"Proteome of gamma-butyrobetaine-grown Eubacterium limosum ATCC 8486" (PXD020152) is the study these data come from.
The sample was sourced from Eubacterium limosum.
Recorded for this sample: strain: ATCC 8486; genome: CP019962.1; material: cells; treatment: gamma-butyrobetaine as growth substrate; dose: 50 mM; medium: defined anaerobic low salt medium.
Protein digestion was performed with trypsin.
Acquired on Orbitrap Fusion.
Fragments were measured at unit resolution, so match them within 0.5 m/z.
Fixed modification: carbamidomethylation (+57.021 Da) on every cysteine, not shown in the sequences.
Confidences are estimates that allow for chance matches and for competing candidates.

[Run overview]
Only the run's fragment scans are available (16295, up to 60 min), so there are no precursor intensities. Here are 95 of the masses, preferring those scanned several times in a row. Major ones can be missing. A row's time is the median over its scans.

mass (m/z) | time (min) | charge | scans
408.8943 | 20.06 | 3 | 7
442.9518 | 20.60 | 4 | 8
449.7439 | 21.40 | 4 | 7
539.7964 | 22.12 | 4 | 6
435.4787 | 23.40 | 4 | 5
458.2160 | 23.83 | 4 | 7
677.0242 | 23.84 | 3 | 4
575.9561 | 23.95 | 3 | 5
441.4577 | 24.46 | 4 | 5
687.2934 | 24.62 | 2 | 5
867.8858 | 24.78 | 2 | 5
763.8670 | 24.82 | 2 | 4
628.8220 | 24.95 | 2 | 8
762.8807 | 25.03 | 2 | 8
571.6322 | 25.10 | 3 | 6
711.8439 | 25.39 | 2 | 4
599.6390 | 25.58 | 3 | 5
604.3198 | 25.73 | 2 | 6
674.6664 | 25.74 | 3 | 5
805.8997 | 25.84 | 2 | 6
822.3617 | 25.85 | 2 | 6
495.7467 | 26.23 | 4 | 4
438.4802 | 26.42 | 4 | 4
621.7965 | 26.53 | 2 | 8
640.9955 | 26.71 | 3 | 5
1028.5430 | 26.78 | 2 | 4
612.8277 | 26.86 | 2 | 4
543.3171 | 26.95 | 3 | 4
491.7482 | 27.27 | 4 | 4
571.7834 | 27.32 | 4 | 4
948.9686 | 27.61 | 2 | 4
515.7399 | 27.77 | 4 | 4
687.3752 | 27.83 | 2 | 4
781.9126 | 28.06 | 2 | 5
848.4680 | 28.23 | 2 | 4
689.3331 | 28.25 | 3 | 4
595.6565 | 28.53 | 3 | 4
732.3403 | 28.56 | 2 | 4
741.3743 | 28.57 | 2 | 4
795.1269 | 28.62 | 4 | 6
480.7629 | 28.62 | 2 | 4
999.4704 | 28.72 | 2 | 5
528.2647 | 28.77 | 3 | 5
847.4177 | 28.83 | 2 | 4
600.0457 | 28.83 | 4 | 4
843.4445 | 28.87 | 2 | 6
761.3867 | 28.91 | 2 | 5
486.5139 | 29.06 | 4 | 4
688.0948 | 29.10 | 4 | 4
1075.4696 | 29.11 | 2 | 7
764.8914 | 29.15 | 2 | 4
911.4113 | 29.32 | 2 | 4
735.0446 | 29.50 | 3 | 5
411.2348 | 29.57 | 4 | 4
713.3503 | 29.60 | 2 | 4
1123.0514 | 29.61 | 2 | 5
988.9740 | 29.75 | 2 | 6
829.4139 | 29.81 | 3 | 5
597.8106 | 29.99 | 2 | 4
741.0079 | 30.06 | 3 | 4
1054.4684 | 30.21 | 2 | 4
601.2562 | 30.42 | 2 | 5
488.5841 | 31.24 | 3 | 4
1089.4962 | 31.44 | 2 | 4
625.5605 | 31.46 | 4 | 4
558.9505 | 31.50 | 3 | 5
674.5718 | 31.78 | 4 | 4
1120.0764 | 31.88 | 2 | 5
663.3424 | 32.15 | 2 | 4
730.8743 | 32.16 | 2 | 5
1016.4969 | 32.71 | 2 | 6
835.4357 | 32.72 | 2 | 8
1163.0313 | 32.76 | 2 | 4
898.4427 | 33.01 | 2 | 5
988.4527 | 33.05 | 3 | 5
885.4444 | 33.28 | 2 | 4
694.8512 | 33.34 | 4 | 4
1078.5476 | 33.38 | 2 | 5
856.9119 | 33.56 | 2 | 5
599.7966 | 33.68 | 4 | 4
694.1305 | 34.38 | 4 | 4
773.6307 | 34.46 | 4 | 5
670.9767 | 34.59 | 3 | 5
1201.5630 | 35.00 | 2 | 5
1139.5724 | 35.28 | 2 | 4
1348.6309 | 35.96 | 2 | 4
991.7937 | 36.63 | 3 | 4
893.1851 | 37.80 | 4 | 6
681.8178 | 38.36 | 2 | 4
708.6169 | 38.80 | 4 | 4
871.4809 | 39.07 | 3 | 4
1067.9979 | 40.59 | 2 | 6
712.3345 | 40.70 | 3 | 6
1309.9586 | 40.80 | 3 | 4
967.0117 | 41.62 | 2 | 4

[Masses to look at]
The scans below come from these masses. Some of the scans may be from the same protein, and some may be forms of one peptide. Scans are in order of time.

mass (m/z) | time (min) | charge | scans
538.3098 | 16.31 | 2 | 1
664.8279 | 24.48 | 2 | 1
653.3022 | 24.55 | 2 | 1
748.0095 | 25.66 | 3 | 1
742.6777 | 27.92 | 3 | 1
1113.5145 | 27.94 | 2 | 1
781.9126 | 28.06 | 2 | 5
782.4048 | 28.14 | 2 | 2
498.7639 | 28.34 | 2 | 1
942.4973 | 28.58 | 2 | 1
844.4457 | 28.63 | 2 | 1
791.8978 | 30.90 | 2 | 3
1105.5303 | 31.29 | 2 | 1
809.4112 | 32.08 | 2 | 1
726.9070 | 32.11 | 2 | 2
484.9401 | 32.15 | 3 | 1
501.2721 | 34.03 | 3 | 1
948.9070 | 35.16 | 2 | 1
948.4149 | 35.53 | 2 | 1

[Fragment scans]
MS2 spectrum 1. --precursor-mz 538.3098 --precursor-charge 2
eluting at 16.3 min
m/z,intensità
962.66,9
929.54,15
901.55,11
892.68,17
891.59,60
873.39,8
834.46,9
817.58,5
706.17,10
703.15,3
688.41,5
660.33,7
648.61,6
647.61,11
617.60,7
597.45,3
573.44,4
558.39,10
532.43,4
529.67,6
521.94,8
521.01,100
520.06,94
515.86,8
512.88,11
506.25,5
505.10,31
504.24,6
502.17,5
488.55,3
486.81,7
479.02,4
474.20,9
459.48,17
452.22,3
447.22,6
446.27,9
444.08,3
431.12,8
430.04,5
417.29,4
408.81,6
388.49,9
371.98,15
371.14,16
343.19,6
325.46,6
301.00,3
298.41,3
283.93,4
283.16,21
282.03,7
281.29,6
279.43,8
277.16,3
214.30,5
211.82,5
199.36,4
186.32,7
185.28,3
First choice: IAGEFVAQLK
Confidence: 0.99
From: Methylenetetrahydrofolate reductase (B2M23_04865, A0AAC9QY83)
Assigned peaks: b2 at 185.28, a3 at 214.30, a4 at 343.19, b4 at 371.14, y3 at 388.49, y8 2+ at 446.27, y4 at 459.48, y5 at 558.39, y7-NH3 at 817.58, y7 at 834.46, y8 at 891.59, y8 iso1 at 892.68, a9 at 901.55, b9 at 929.54, y9 at 962.66

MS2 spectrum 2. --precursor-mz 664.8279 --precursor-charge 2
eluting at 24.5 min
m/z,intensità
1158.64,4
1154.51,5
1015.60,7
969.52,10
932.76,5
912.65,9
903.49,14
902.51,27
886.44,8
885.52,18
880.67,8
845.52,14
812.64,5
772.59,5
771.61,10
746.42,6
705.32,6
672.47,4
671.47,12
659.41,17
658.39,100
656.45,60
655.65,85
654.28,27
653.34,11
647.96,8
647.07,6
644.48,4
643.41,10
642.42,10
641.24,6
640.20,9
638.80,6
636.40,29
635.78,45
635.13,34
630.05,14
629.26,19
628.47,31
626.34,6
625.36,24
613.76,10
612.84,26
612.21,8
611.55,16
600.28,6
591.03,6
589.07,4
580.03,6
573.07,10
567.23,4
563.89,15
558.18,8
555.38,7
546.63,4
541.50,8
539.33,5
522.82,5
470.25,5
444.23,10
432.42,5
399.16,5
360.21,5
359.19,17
First choice: ALELGGYPEDHK
Confidence: 0.99
From: Hydroxylamine reductase (hcp, A0AAC9QZB0)
Assigned peaks: b6 at 541.50, y10 2+ at 573.07, y5 at 625.36, y5 iso1 at 626.34, p-H2O 2+ at 655.65, y7 at 845.52, y8-NH3 at 885.52, y8-NH3 iso1 at 886.44, y8 at 902.51, y8 iso1 at 903.49, b9-H2O at 912.65, y9 at 1015.60

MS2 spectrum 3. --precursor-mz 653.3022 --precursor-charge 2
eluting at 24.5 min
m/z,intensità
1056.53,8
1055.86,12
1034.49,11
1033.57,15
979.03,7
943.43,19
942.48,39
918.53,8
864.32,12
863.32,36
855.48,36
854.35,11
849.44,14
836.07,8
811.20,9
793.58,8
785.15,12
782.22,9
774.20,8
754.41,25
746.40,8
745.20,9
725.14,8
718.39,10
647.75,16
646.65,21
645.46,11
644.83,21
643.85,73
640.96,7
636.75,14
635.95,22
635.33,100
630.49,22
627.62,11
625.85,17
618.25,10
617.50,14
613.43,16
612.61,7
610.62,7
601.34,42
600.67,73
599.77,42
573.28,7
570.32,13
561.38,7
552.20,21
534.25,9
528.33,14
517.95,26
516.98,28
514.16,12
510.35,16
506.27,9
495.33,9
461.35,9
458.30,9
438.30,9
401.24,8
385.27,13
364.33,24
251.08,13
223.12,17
First choice: SYISTGSDGSGFK
Confidence: 0.99
From: FAD-dependent oxidoreductase (B2M23_19180, A0AAC9QXS3)
Assigned peaks: a2 at 223.12, b2 at 251.08, b3 at 364.33, y4 at 438.30, y5 at 495.33, y11 2+ at 528.33, b5-H2O at 534.25, b5 at 552.20, p-H2O 2+ at 643.85, y8 at 754.41, b8-H2O at 793.58, y9 at 855.48, y10 at 942.48, y10 iso1 at 943.43

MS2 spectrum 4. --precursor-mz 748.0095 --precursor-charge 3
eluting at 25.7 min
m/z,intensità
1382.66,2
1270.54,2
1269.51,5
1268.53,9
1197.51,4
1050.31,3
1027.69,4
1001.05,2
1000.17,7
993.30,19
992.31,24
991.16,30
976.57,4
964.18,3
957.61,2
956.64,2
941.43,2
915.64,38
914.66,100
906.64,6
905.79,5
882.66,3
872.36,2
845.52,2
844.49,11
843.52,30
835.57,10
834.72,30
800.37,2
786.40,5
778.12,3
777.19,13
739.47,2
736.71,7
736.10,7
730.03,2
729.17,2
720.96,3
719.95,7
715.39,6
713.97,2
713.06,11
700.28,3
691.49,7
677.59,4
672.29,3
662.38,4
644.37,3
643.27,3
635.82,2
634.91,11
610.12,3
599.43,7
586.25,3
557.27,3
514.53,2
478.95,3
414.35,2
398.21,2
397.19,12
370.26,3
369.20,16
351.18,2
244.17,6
First choice: EEGVCDGAHIM(+15.99)AIGAEENVPK
Confidence: 0.99
From: Methylenetetrahydrofolate reductase (B2M23_04865, A0AAC9QY83)
Assigned peaks: y2 at 244.17, b4-H2O at 397.19, b4-H2O iso1 at 398.21, b5-H2O at 557.27, y5 at 586.25, b12-H2O 2+ at 634.91, b6-H2O at 672.29, b13 2+ at 700.28, y13 2+ at 713.06, y6 at 715.39, y15 2+ at 777.19, y7 at 786.40, b8-H2O at 800.37, y16 2+ at 834.72, y8 at 843.52, y8 iso1 at 844.49, y17 2+ at 914.66, y9 at 956.64, y18 2+ at 964.18, b19-H2O 2+ at 991.16, b19 2+ at 1000.17, y10 at 1027.69, b11-H2O at 1197.51, b12-H2O at 1268.53, b12-H2O iso1 at 1269.51

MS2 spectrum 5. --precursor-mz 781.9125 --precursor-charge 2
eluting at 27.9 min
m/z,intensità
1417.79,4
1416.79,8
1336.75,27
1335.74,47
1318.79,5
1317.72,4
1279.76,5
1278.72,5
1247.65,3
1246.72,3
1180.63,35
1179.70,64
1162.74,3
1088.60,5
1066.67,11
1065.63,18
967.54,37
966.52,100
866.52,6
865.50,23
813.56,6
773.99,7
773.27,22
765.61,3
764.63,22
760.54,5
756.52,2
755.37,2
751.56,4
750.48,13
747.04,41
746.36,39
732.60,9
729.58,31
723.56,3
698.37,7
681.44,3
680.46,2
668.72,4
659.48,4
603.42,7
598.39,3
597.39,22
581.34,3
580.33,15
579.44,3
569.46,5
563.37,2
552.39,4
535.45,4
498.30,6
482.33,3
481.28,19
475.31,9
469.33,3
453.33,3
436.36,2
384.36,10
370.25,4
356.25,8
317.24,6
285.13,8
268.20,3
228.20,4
First choice: VQGVNVTDFQSAAVK
Confidence: 0.99
From: Methylenetetrahydrofolate reductase (B2M23_04865, A0AAC9QY83)
Assigned peaks: b3-NH3 at 268.20, b3 at 285.13, y3 at 317.24, a4 at 356.25, y4-H2O at 370.25, b4 at 384.36, y5 at 475.31, b5-NH3 at 481.28, b5-NH3 iso1 at 482.33, b5 at 498.30, a6 at 569.46, b6-H2O at 579.44, b6-NH3 at 580.33, b6-NH3 iso1 at 581.34, b6 at 597.39, b6 iso1 at 598.39, y6 at 603.42, b7-H2O at 680.46, b7-NH3 at 681.44, b7 at 698.37, y14 2+ at 732.60, y7 at 750.48, y7 iso1 at 751.56, p-H2O 2+ at 773.27, b8 at 813.56, y8 at 865.50, y8 iso1 at 866.52, y9 at 966.52, y9 iso1 at 967.54, y10 at 1065.63, y10 iso1 at 1066.67, b10 at 1088.60, y11 at 1179.70, y11 iso1 at 1180.63, b12 at 1246.72, b12 iso1 at 1247.65, y12 at 1278.72, y12 iso1 at 1279.76, y13-NH3 at 1318.79, y13 at 1335.74, y13 iso1 at 1336.75, b14 at 1416.79, b14 iso1 at 1417.79

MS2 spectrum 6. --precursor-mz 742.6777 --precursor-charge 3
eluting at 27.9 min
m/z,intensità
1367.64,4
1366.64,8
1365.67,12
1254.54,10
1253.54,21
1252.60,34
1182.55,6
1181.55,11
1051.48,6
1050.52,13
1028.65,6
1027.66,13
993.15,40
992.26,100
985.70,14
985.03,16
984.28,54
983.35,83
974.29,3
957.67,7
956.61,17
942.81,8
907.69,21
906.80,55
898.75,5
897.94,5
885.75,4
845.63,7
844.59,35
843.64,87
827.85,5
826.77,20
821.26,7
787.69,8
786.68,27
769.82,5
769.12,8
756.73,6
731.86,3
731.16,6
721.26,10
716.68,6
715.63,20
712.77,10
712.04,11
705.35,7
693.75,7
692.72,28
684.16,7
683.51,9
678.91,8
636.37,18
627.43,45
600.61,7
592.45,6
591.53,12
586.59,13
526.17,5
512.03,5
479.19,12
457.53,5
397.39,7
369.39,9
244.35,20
Relative to scan 4, the neutral mass is about 16.00 Da lighter. The peaks in common include scan 4's y2, y5, y6, y7, y8, y9 and y10. Shifted by that mass, divided by the ion's charge: that scan's b13 2+ to 692.72, b19 2+ to 992.26, y13 2+ to 705.35, y15 2+ to 769.12, y16 2+ to 826.77.
First choice: EEGVCDGAHIMAIGAEENVPK
Confidence: 0.99
From: Methylenetetrahydrofolate reductase (B2M23_04865, A0AAC9QY83)
Assigned peaks: y2 at 244.35, b4-H2O at 397.39, y4 at 457.53, y9 2+ at 479.19, y5 at 586.59, b11-H2O 2+ at 591.53, b11 2+ at 600.61, b13-H2O 2+ at 683.51, b13 2+ at 692.72, y13 2+ at 705.35, b14-H2O 2+ at 712.04, y6 at 715.63, y6 iso1 at 716.68, b14 2+ at 721.26, b15 2+ at 756.73, y15 2+ at 769.12, y7 at 786.68, y7 iso1 at 787.69, b16 2+ at 821.26, y16 2+ at 826.77, y8 at 843.64, y8 iso1 at 844.59, b17 2+ at 885.75, y17 2+ at 906.80, b18 2+ at 942.81, y9 at 956.61, y9 iso1 at 957.67, b19-H2O 2+ at 983.35, b19 2+ at 992.26, y10 at 1027.66, y10 iso1 at 1028.65

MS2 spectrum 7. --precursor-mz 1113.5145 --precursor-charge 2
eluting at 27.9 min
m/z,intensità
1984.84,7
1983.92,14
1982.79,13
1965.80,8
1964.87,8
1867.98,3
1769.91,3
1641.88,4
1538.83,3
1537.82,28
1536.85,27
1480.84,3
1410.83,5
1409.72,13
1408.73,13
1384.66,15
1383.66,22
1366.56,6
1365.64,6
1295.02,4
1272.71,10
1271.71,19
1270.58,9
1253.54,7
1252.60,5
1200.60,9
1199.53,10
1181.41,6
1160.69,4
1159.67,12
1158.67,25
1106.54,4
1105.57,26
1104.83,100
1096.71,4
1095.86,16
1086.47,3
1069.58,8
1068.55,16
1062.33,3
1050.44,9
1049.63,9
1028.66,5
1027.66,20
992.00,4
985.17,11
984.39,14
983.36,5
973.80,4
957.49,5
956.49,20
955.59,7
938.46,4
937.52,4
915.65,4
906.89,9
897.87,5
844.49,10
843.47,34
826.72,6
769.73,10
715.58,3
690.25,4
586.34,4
Same neutral mass as scan 6, in a different charge state and at about the same time. The peaks in common include that scan's b19 2+, y5, y6, y8, y9 and y10.
First choice: EEGVCDGAHIMAIGAEENVPK
Confidence: 0.99
From: Methylenetetrahydrofolate reductase (B2M23_04865, A0AAC9QY83)
Assigned peaks: y5 at 586.34, b6 at 690.25, y6 at 715.58, y8 at 843.47, y8 iso1 at 844.49, b9-H2O at 937.52, y9 at 956.49, y9 iso1 at 957.49, y19 2+ at 984.39, b19 2+ at 992.00, y10 at 1027.66, y10 iso1 at 1028.66, b10 at 1068.55, b10 iso1 at 1069.58, p-H2O 2+ at 1104.83, y11 at 1158.67, y11 iso1 at 1159.67, b11-H2O at 1181.41, b11 at 1199.53, b11 iso1 at 1200.60, b12-H2O at 1252.60, b12 at 1270.58, y12 at 1271.71, y12 iso1 at 1272.71, b13-H2O at 1365.64, b13 at 1383.66, b13 iso1 at 1384.66, y13 at 1408.73, y13 iso1 at 1409.72, y15 at 1536.85, y15 iso1 at 1537.82, b17 at 1769.91, b19-H2O at 1964.87, b19-H2O iso1 at 1965.80, b19 at 1982.79, b19 iso1 at 1983.92

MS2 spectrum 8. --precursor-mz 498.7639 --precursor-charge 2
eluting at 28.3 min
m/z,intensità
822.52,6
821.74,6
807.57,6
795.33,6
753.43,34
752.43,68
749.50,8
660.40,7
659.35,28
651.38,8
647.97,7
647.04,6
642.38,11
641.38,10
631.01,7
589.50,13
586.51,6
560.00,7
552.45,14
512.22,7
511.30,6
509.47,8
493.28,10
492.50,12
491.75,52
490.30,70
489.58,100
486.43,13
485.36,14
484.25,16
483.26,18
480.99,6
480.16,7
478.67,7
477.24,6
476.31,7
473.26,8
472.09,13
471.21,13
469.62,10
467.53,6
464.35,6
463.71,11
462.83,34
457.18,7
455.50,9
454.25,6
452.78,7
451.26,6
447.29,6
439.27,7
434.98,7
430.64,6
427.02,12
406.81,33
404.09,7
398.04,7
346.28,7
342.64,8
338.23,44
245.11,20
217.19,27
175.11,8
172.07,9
First choice: MITVTFER
Confidence: 0.98
From: Ribosomal processing cysteine protease Prp (B2M23_15525, A0AAC9QW73)
Assigned peaks: y1 at 175.11, a2 at 217.19, b2 at 245.11, b3 at 346.28, y3 at 451.26, p-H2O 2+ at 489.58, y4 at 552.45, y5 at 651.38, y6 at 752.43, y6 iso1 at 753.43

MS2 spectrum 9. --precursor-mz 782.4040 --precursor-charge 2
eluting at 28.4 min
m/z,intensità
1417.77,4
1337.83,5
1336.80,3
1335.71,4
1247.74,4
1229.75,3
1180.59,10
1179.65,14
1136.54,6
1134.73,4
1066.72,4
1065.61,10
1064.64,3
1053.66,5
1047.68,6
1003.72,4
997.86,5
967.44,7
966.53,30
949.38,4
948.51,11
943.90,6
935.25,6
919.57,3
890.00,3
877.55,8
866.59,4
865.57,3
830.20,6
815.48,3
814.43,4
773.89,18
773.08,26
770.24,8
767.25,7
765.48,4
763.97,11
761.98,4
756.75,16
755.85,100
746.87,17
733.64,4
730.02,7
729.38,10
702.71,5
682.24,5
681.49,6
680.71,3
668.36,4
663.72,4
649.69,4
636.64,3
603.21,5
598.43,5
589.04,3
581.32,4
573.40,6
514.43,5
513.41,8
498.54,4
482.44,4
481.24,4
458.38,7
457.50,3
Relative to scan 5, this peptide measures about 0.98 Da heavier. Shared peaks include that scan's y8, y9, y10, y11 and y13.
First choice: VQ(+0.98)GVNVTDFQSAAVK
Confidence: 0.95
From: Methylenetetrahydrofolate reductase (B2M23_04865, A0AAC9QY83)
Assigned peaks: y5-NH3 at 458.38, b5-H2O at 481.24, b6-NH3 at 581.32, b6 at 598.43, b7-H2O at 681.49, p-H2O 2+ at 773.08, b8 at 814.43, y8 at 865.57, y9-H2O at 948.51, y9-H2O iso1 at 949.38, y9 at 966.53, y9 iso1 at 967.44, y10-H2O at 1047.68, y10 at 1065.61, y10 iso1 at 1066.72, y11 at 1179.65, y11 iso1 at 1180.59, b12-H2O at 1229.75, b12 at 1247.74, y13 at 1335.71, y13 iso1 at 1336.80, b14 at 1417.77

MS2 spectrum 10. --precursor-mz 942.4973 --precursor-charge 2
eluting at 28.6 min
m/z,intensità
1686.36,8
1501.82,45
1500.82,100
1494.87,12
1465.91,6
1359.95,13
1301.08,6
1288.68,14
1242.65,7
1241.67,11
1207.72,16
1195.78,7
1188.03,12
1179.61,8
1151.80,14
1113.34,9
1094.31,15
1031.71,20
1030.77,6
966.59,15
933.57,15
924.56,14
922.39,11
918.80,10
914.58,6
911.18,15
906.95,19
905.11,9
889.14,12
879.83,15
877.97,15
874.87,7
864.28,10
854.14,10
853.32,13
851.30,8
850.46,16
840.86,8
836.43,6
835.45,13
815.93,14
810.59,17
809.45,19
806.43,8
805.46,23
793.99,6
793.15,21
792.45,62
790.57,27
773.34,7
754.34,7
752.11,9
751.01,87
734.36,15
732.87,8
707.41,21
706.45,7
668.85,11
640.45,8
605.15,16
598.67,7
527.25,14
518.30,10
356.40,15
First choice: ALAGAPDGTVIIAESQTGGR
Confidence: 0.99
From: Bifunctional ligase/repressor BirA (birA, A0ABT5UWS8)
Assigned peaks: y5 at 518.30, y7 at 734.36, y15 2+ at 751.01, b9 at 754.34, y8 at 805.46, y8 iso1 at 806.43, b10-H2O at 835.45, b10-H2O iso1 at 836.43, y18 2+ at 850.46, y19 2+ at 906.95, p-H2O 2+ at 933.57, b11 at 966.59, y10 at 1031.71, y13 at 1288.68, b16 at 1494.87, y15 at 1500.82, y15 iso1 at 1501.82

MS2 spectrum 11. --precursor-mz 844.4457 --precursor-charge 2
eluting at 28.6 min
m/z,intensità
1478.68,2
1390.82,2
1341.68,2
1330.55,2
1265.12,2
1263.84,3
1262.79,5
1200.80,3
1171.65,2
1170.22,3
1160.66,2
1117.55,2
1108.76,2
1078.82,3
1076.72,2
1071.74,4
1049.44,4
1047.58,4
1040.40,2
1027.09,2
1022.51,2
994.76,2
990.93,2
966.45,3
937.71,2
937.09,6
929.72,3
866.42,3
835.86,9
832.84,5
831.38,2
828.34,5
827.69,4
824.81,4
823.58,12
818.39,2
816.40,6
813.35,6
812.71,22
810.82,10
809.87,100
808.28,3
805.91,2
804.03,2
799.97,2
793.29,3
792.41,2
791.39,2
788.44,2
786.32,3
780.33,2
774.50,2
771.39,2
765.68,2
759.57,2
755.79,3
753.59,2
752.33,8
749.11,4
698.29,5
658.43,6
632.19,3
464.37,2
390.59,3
First choice: IAIQGEM(+15.99)LSAGHFGIK
Confidence: 0.90
From: Methylenetetrahydrofolate reductase (B2M23_04865, A0AAC9QY83)
Assigned peaks: y4 at 464.37, y6 at 658.43, y14 2+ at 752.33, y8 at 816.40, p-H2O 2+ at 835.86, y9 at 929.72, y12 at 1262.79, y12 iso1 at 1263.84, y13 at 1390.82

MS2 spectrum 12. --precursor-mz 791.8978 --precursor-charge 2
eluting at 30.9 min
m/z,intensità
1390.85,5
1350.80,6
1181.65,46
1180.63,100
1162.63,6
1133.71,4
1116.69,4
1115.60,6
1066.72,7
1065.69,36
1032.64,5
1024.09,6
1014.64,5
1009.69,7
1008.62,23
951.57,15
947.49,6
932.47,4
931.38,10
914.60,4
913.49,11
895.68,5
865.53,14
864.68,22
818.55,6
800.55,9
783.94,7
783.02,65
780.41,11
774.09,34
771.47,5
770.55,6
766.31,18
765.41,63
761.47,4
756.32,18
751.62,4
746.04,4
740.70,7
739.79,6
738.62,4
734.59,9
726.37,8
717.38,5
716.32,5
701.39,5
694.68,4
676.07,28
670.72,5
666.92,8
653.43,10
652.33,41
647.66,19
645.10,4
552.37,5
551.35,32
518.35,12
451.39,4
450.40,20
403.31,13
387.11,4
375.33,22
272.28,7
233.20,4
First choice: MTGIN(+0.98)GGSVLTTGFAR
Confidence: 0.99
From: Hydroxylamine reductase (hcp, A0AAC9QZB0)
Assigned peaks: b2 at 233.20, b3-H2O at 272.28, y3-H2O or a4 at 375.33, b4 at 403.31, y4 at 450.40, y4 iso1 at 451.39, b5 at 518.35, y5 at 551.35, y5 iso1 at 552.37, y13 2+ at 647.66, y6 at 652.33, y6 iso1 at 653.43, y14-H2O 2+ at 666.92, y14 2+ at 676.07, b8-H2O at 701.39, y15 2+ at 726.37, y7 at 765.41, y7 iso1 at 766.31, p-H2O 2+ at 783.02, b9-H2O at 800.55, b9 at 818.55, y8 at 864.68, y8 iso1 at 865.53, b10-H2O at 913.49, b10 at 931.38, b10 iso1 at 932.47, y9 at 951.57, y10 at 1008.62, y10 iso1 at 1009.69, b11-H2O at 1014.64, b11 at 1032.64, y11 at 1065.69, y11 iso1 at 1066.72, b12-H2O at 1115.60, b12 at 1133.71, y12 at 1180.63, y12 iso1 at 1181.65, y14 at 1350.80, b15-H2O at 1390.85

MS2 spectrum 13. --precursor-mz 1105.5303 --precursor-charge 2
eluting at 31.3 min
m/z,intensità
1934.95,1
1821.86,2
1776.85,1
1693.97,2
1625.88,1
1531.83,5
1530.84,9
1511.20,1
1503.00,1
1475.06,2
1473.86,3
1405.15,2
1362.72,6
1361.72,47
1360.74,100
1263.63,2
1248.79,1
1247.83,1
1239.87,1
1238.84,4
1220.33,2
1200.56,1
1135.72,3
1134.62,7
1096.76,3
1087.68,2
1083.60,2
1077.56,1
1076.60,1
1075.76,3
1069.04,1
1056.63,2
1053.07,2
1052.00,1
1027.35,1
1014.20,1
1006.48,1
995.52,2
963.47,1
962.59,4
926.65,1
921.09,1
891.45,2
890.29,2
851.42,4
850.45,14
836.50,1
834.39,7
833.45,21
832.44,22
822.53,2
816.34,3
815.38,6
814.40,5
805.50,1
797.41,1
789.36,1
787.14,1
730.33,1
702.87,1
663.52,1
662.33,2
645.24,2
First choice: ANTETYGIPEPTEVSMTIEK
Confidence: 0.99
From: Hydroxylamine reductase (hcp, A0AAC9QZB0)
Assigned peaks: b8-H2O at 832.44, b8 at 850.45, b8 iso1 at 851.42, y17 2+ at 962.59, p-H2O 2+ at 1096.76, y10 at 1134.62, y10 iso1 at 1135.72, y12 at 1360.74, y12 iso1 at 1361.72, y13 at 1473.86, y13 iso1 at 1475.06, y14 at 1530.84, y14 iso1 at 1531.83, y15 at 1693.97, b17 at 1821.86, b18 at 1934.95

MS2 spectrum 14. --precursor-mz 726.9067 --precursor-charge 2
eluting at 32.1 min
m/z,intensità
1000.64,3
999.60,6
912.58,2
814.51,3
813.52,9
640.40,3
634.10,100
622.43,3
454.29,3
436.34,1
First choice: SVPGISVPDALIER
Confidence: 0.90
From: Methylenetetrahydrofolate reductase (B2M23_04865, A0AAC9QY83)
Assigned peaks: b5-H2O at 436.34, b5 at 454.29, b7-H2O at 622.43, y12 2+ at 634.10, b7 at 640.40, y7 at 813.52, y7 iso1 at 814.51, y8 at 912.58, y9 at 999.60, y9 iso1 at 1000.64

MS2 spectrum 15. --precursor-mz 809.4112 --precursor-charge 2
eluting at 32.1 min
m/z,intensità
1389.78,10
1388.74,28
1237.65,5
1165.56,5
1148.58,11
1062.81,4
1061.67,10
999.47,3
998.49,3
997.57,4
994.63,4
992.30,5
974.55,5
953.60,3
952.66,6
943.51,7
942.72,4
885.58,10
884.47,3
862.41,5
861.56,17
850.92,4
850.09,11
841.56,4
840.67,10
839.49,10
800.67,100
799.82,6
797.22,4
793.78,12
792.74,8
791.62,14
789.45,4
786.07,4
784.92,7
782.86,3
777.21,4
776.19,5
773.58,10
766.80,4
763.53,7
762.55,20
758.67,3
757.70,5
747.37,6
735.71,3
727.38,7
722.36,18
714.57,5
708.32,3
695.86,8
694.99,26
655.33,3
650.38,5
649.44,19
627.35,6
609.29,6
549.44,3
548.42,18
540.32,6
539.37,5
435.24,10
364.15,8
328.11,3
First choice: QTPDDSIVLTLACGK
Confidence: 0.99
From: Hydroxylamine reductase (hcp, A0AAC9QZB0)
Assigned peaks: y3 at 364.15, y4 at 435.24, b5-H2O at 539.37, b5-NH3 at 540.32, y5 at 548.42, y5 iso1 at 549.44, b6-NH3 at 627.35, y6 at 649.44, y6 iso1 at 650.38, y13 2+ at 694.99, y7 at 762.55, y7 iso1 at 763.53, p-H2O 2+ at 800.67, b8-NH3 at 839.49, y8 at 861.56, y8 iso1 at 862.41, y9 at 974.55, y10 at 1061.67, y10 iso1 at 1062.81, b12-NH3 at 1237.65, y13 at 1388.74, y13 iso1 at 1389.78

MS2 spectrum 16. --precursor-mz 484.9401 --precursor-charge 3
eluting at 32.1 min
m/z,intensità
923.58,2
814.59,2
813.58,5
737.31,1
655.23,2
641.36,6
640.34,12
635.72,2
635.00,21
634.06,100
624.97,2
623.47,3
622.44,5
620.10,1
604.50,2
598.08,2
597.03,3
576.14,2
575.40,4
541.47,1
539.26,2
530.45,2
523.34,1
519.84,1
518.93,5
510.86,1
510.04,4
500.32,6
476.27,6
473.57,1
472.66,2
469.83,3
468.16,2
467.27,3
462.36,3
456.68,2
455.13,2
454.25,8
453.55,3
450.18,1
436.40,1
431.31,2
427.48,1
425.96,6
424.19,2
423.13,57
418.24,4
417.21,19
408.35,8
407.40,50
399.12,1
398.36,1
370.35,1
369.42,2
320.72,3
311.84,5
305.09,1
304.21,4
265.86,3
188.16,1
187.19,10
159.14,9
Same neutral mass as scan 14, at another charge and at about the same time. The peaks in common include scan 14's b5, b7, y7 and y12 2+.
First choice: SVPGISVPDALIER
Confidence: 0.99
From: Methylenetetrahydrofolate reductase (B2M23_04865, A0AAC9QY83)
Assigned peaks: a2 at 159.14, b2 at 187.19, y4 2+ at 265.86, y2 at 304.21, b7-H2O 2+ at 311.84, b7 2+ at 320.72, y7 2+ at 407.40, y3 at 417.21, y3 iso1 at 418.24, b5 at 454.25, b5 iso1 at 455.13, y8 2+ at 456.68, b10 2+ at 462.36, y9 2+ at 500.32, b11 2+ at 518.93, b12 2+ at 575.40, b7-H2O at 622.44, y12-H2O 2+ at 624.97, y12 2+ at 634.06, b7 at 640.34, b7 iso1 at 641.36, y7 at 813.58, y7 iso1 at 814.59

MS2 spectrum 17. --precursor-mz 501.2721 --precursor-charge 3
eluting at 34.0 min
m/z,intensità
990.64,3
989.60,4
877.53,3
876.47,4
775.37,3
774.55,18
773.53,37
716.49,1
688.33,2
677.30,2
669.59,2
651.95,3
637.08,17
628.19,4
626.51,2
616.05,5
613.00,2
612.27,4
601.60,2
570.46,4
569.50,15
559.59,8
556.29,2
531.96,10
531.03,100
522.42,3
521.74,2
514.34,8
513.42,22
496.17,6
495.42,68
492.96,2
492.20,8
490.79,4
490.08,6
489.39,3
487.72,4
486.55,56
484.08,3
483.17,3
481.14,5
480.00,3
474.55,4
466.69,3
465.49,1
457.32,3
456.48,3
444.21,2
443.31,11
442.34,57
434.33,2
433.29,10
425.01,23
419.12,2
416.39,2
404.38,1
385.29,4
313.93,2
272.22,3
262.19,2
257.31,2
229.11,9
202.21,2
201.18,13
First choice: FNDLDLGTIAGLPR
Confidence: 0.99
From: Hydroxylamine reductase (hcp, A0AAC9QZB0)
Assigned peaks: b2 at 262.19, y2 at 272.22, y3 at 385.29, y4 at 442.34, y4 iso1 at 443.31, b9-H2O 2+ at 486.55, y5 at 513.42, y5 iso1 at 514.34, b10 2+ at 531.03, b12 2+ at 616.05, y6 at 626.51, b8 at 876.47, b8 iso1 at 877.53, b9 at 989.60, b9 iso1 at 990.64

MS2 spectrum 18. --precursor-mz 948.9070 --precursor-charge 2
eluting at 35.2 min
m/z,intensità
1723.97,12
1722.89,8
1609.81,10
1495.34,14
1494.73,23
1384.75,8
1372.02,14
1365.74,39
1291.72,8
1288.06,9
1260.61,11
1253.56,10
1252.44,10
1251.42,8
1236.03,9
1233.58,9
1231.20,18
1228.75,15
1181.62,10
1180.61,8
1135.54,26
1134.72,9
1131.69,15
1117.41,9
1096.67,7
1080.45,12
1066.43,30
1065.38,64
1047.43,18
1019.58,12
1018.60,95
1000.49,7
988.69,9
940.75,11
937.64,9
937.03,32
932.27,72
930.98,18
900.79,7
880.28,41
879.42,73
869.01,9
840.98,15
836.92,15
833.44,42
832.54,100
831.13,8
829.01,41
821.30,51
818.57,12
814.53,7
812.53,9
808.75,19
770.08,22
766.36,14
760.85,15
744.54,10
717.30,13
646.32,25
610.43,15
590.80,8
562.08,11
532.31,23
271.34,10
First choice: DFDMQELWN(+0.98)ANEDIR
Confidence: 0.99
From: Hydroxylamine reductase (hcp, A0AAC9QZB0)
Assigned peaks: y2-NH3 at 271.34, y4 at 532.31, y5 at 646.32, y6 at 717.30, b6 at 766.36, y7-H2O at 814.53, y7 at 832.54, y7 iso1 at 833.44, b7 at 879.42, b7 iso1 at 880.28, y8-H2O at 1000.49, y8 at 1018.60, y8 iso1 at 1019.58, b8-H2O at 1047.43, b8 at 1065.38, b8 iso1 at 1066.43, y9 at 1131.69, b9 at 1180.61, b10-H2O at 1233.58, b10 at 1251.42, y10 at 1260.61, b11 at 1365.74, b12 at 1494.73, b13 at 1609.81, b14 at 1722.89

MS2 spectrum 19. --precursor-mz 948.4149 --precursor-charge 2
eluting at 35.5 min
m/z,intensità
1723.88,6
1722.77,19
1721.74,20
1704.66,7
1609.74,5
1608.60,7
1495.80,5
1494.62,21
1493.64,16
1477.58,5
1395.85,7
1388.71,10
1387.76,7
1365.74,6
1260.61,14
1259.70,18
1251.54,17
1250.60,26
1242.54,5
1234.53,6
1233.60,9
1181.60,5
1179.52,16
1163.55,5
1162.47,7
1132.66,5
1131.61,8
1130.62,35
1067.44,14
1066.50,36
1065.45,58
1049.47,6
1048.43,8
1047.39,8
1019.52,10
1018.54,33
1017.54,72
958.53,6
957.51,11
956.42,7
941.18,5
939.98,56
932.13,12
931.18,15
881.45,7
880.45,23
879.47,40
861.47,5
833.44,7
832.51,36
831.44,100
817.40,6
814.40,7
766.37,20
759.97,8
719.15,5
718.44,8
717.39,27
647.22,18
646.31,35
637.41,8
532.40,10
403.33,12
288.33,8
Against scan 18, this peptide measures about 0.98 Da lighter. The peaks in common include that scan's b6, b7, b8, y4, y5 and y6.
First choice: DFDMQELWNANEDIR
Confidence: 0.99
From: Hydroxylamine reductase (hcp, A0AAC9QZB0)
Assigned peaks: y2 at 288.33, y3 at 403.33, y4 at 532.40, b5 at 637.41, y5 at 646.31, y5 iso1 at 647.22, y6 at 717.39, y6 iso1 at 718.44, y12 2+ at 759.97, b6 at 766.37, y7-NH3 at 814.40, y13 2+ at 817.40, y7 at 831.44, y7 iso1 at 832.51, b7-H2O at 861.47, b7 at 879.47, b7 iso1 at 880.45, y8 at 1017.54, y8 iso1 at 1018.54, b8-H2O at 1047.39, b8-NH3 at 1048.43, b8-NH3 iso1 at 1049.47, b8 at 1065.45, b8 iso1 at 1066.50, y9 at 1130.62, y9 iso1 at 1131.61, b9-NH3 at 1162.47, b9-NH3 iso1 at 1163.55, b9 at 1179.52, b10-NH3 at 1233.60, b10-NH3 iso1 at 1234.53, y10-NH3 at 1242.54, b10 at 1250.60, b10 iso1 at 1251.54, y10 at 1259.70, y10 iso1 at 1260.61, y11 at 1387.76, b12 at 1493.64, b13 at 1608.60, b13 iso1 at 1609.74, b14-NH3 at 1704.66, b14 at 1721.74, b14 iso1 at 1722.77

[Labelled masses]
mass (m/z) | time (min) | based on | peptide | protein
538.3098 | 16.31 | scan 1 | IAGEFVAQLK | Methylenetetrahydrofolate reductase (A0AAC9QY83)
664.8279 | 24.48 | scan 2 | ALELGGYPEDHK | hcp
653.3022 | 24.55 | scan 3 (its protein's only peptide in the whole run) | SYISTGSDGSGFK | FAD-dependent oxidoreductase (A0AAC9QXS3) (rests on one peptide)
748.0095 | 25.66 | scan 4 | EEGVCDGAHIM(+15.99)AIGAEENVPK | Methylenetetrahydrofolate reductase (A0AAC9QY83)
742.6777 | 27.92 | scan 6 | EEGVCDGAHIMAIGAEENVPK | Methylenetetrahydrofolate reductase (A0AAC9QY83)
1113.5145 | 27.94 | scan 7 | EEGVCDGAHIMAIGAEENVPK | Methylenetetrahydrofolate reductase (A0AAC9QY83)
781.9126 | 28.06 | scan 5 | VQGVNVTDFQSAAVK | Methylenetetrahydrofolate reductase (A0AAC9QY83)
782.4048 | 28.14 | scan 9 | VQ(+0.98)GVNVTDFQSAAVK | Methylenetetrahydrofolate reductase (A0AAC9QY83)
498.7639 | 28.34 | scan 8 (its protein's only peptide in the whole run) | MITVTFER | Ribosomal processing cysteine protease Prp (A0AAC9QW73) (rests on one peptide)
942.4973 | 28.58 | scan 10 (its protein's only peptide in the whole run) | ALAGAPDGTVIIAESQTGGR | birA (rests on one peptide)
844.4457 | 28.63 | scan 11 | IAIQGEM(+15.99)LSAGHFGIK | Methylenetetrahydrofolate reductase (A0AAC9QY83)
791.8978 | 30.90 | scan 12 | MTGIN(+0.98)GGSVLTTGFAR | hcp
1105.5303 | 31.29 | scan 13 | ANTETYGIPEPTEVSMTIEK | hcp
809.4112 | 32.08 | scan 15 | QTPDDSIVLTLACGK | hcp
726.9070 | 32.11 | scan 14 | SVPGISVPDALIER | Methylenetetrahydrofolate reductase (A0AAC9QY83)
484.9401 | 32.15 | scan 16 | SVPGISVPDALIER | Methylenetetrahydrofolate reductase (A0AAC9QY83)
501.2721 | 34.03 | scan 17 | FNDLDLGTIAGLPR | hcp
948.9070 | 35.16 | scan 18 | DFDMQELWN(+0.98)ANEDIR | hcp
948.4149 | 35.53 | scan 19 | DFDMQELWNANEDIR | hcp

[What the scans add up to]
- Scans 1, 4, 5, 6, 7, 9, 11, 14 and 16: 5 peptides of Methylenetetrahydrofolate reductase (B2M23_04865, A0AAC9QY83). These scans cover residues 42-56, 85-100, 228-241 and 255-285 of its 292 residues.
- Scans 2, 12, 13, 15, 17, 18 and 19: 6 peptides of Hydroxylamine reductase (hcp, A0AAC9QZB0). These scans cover residues 98-112, 183-202, 318-345, 389-403 and 406-419 of its 518 residues.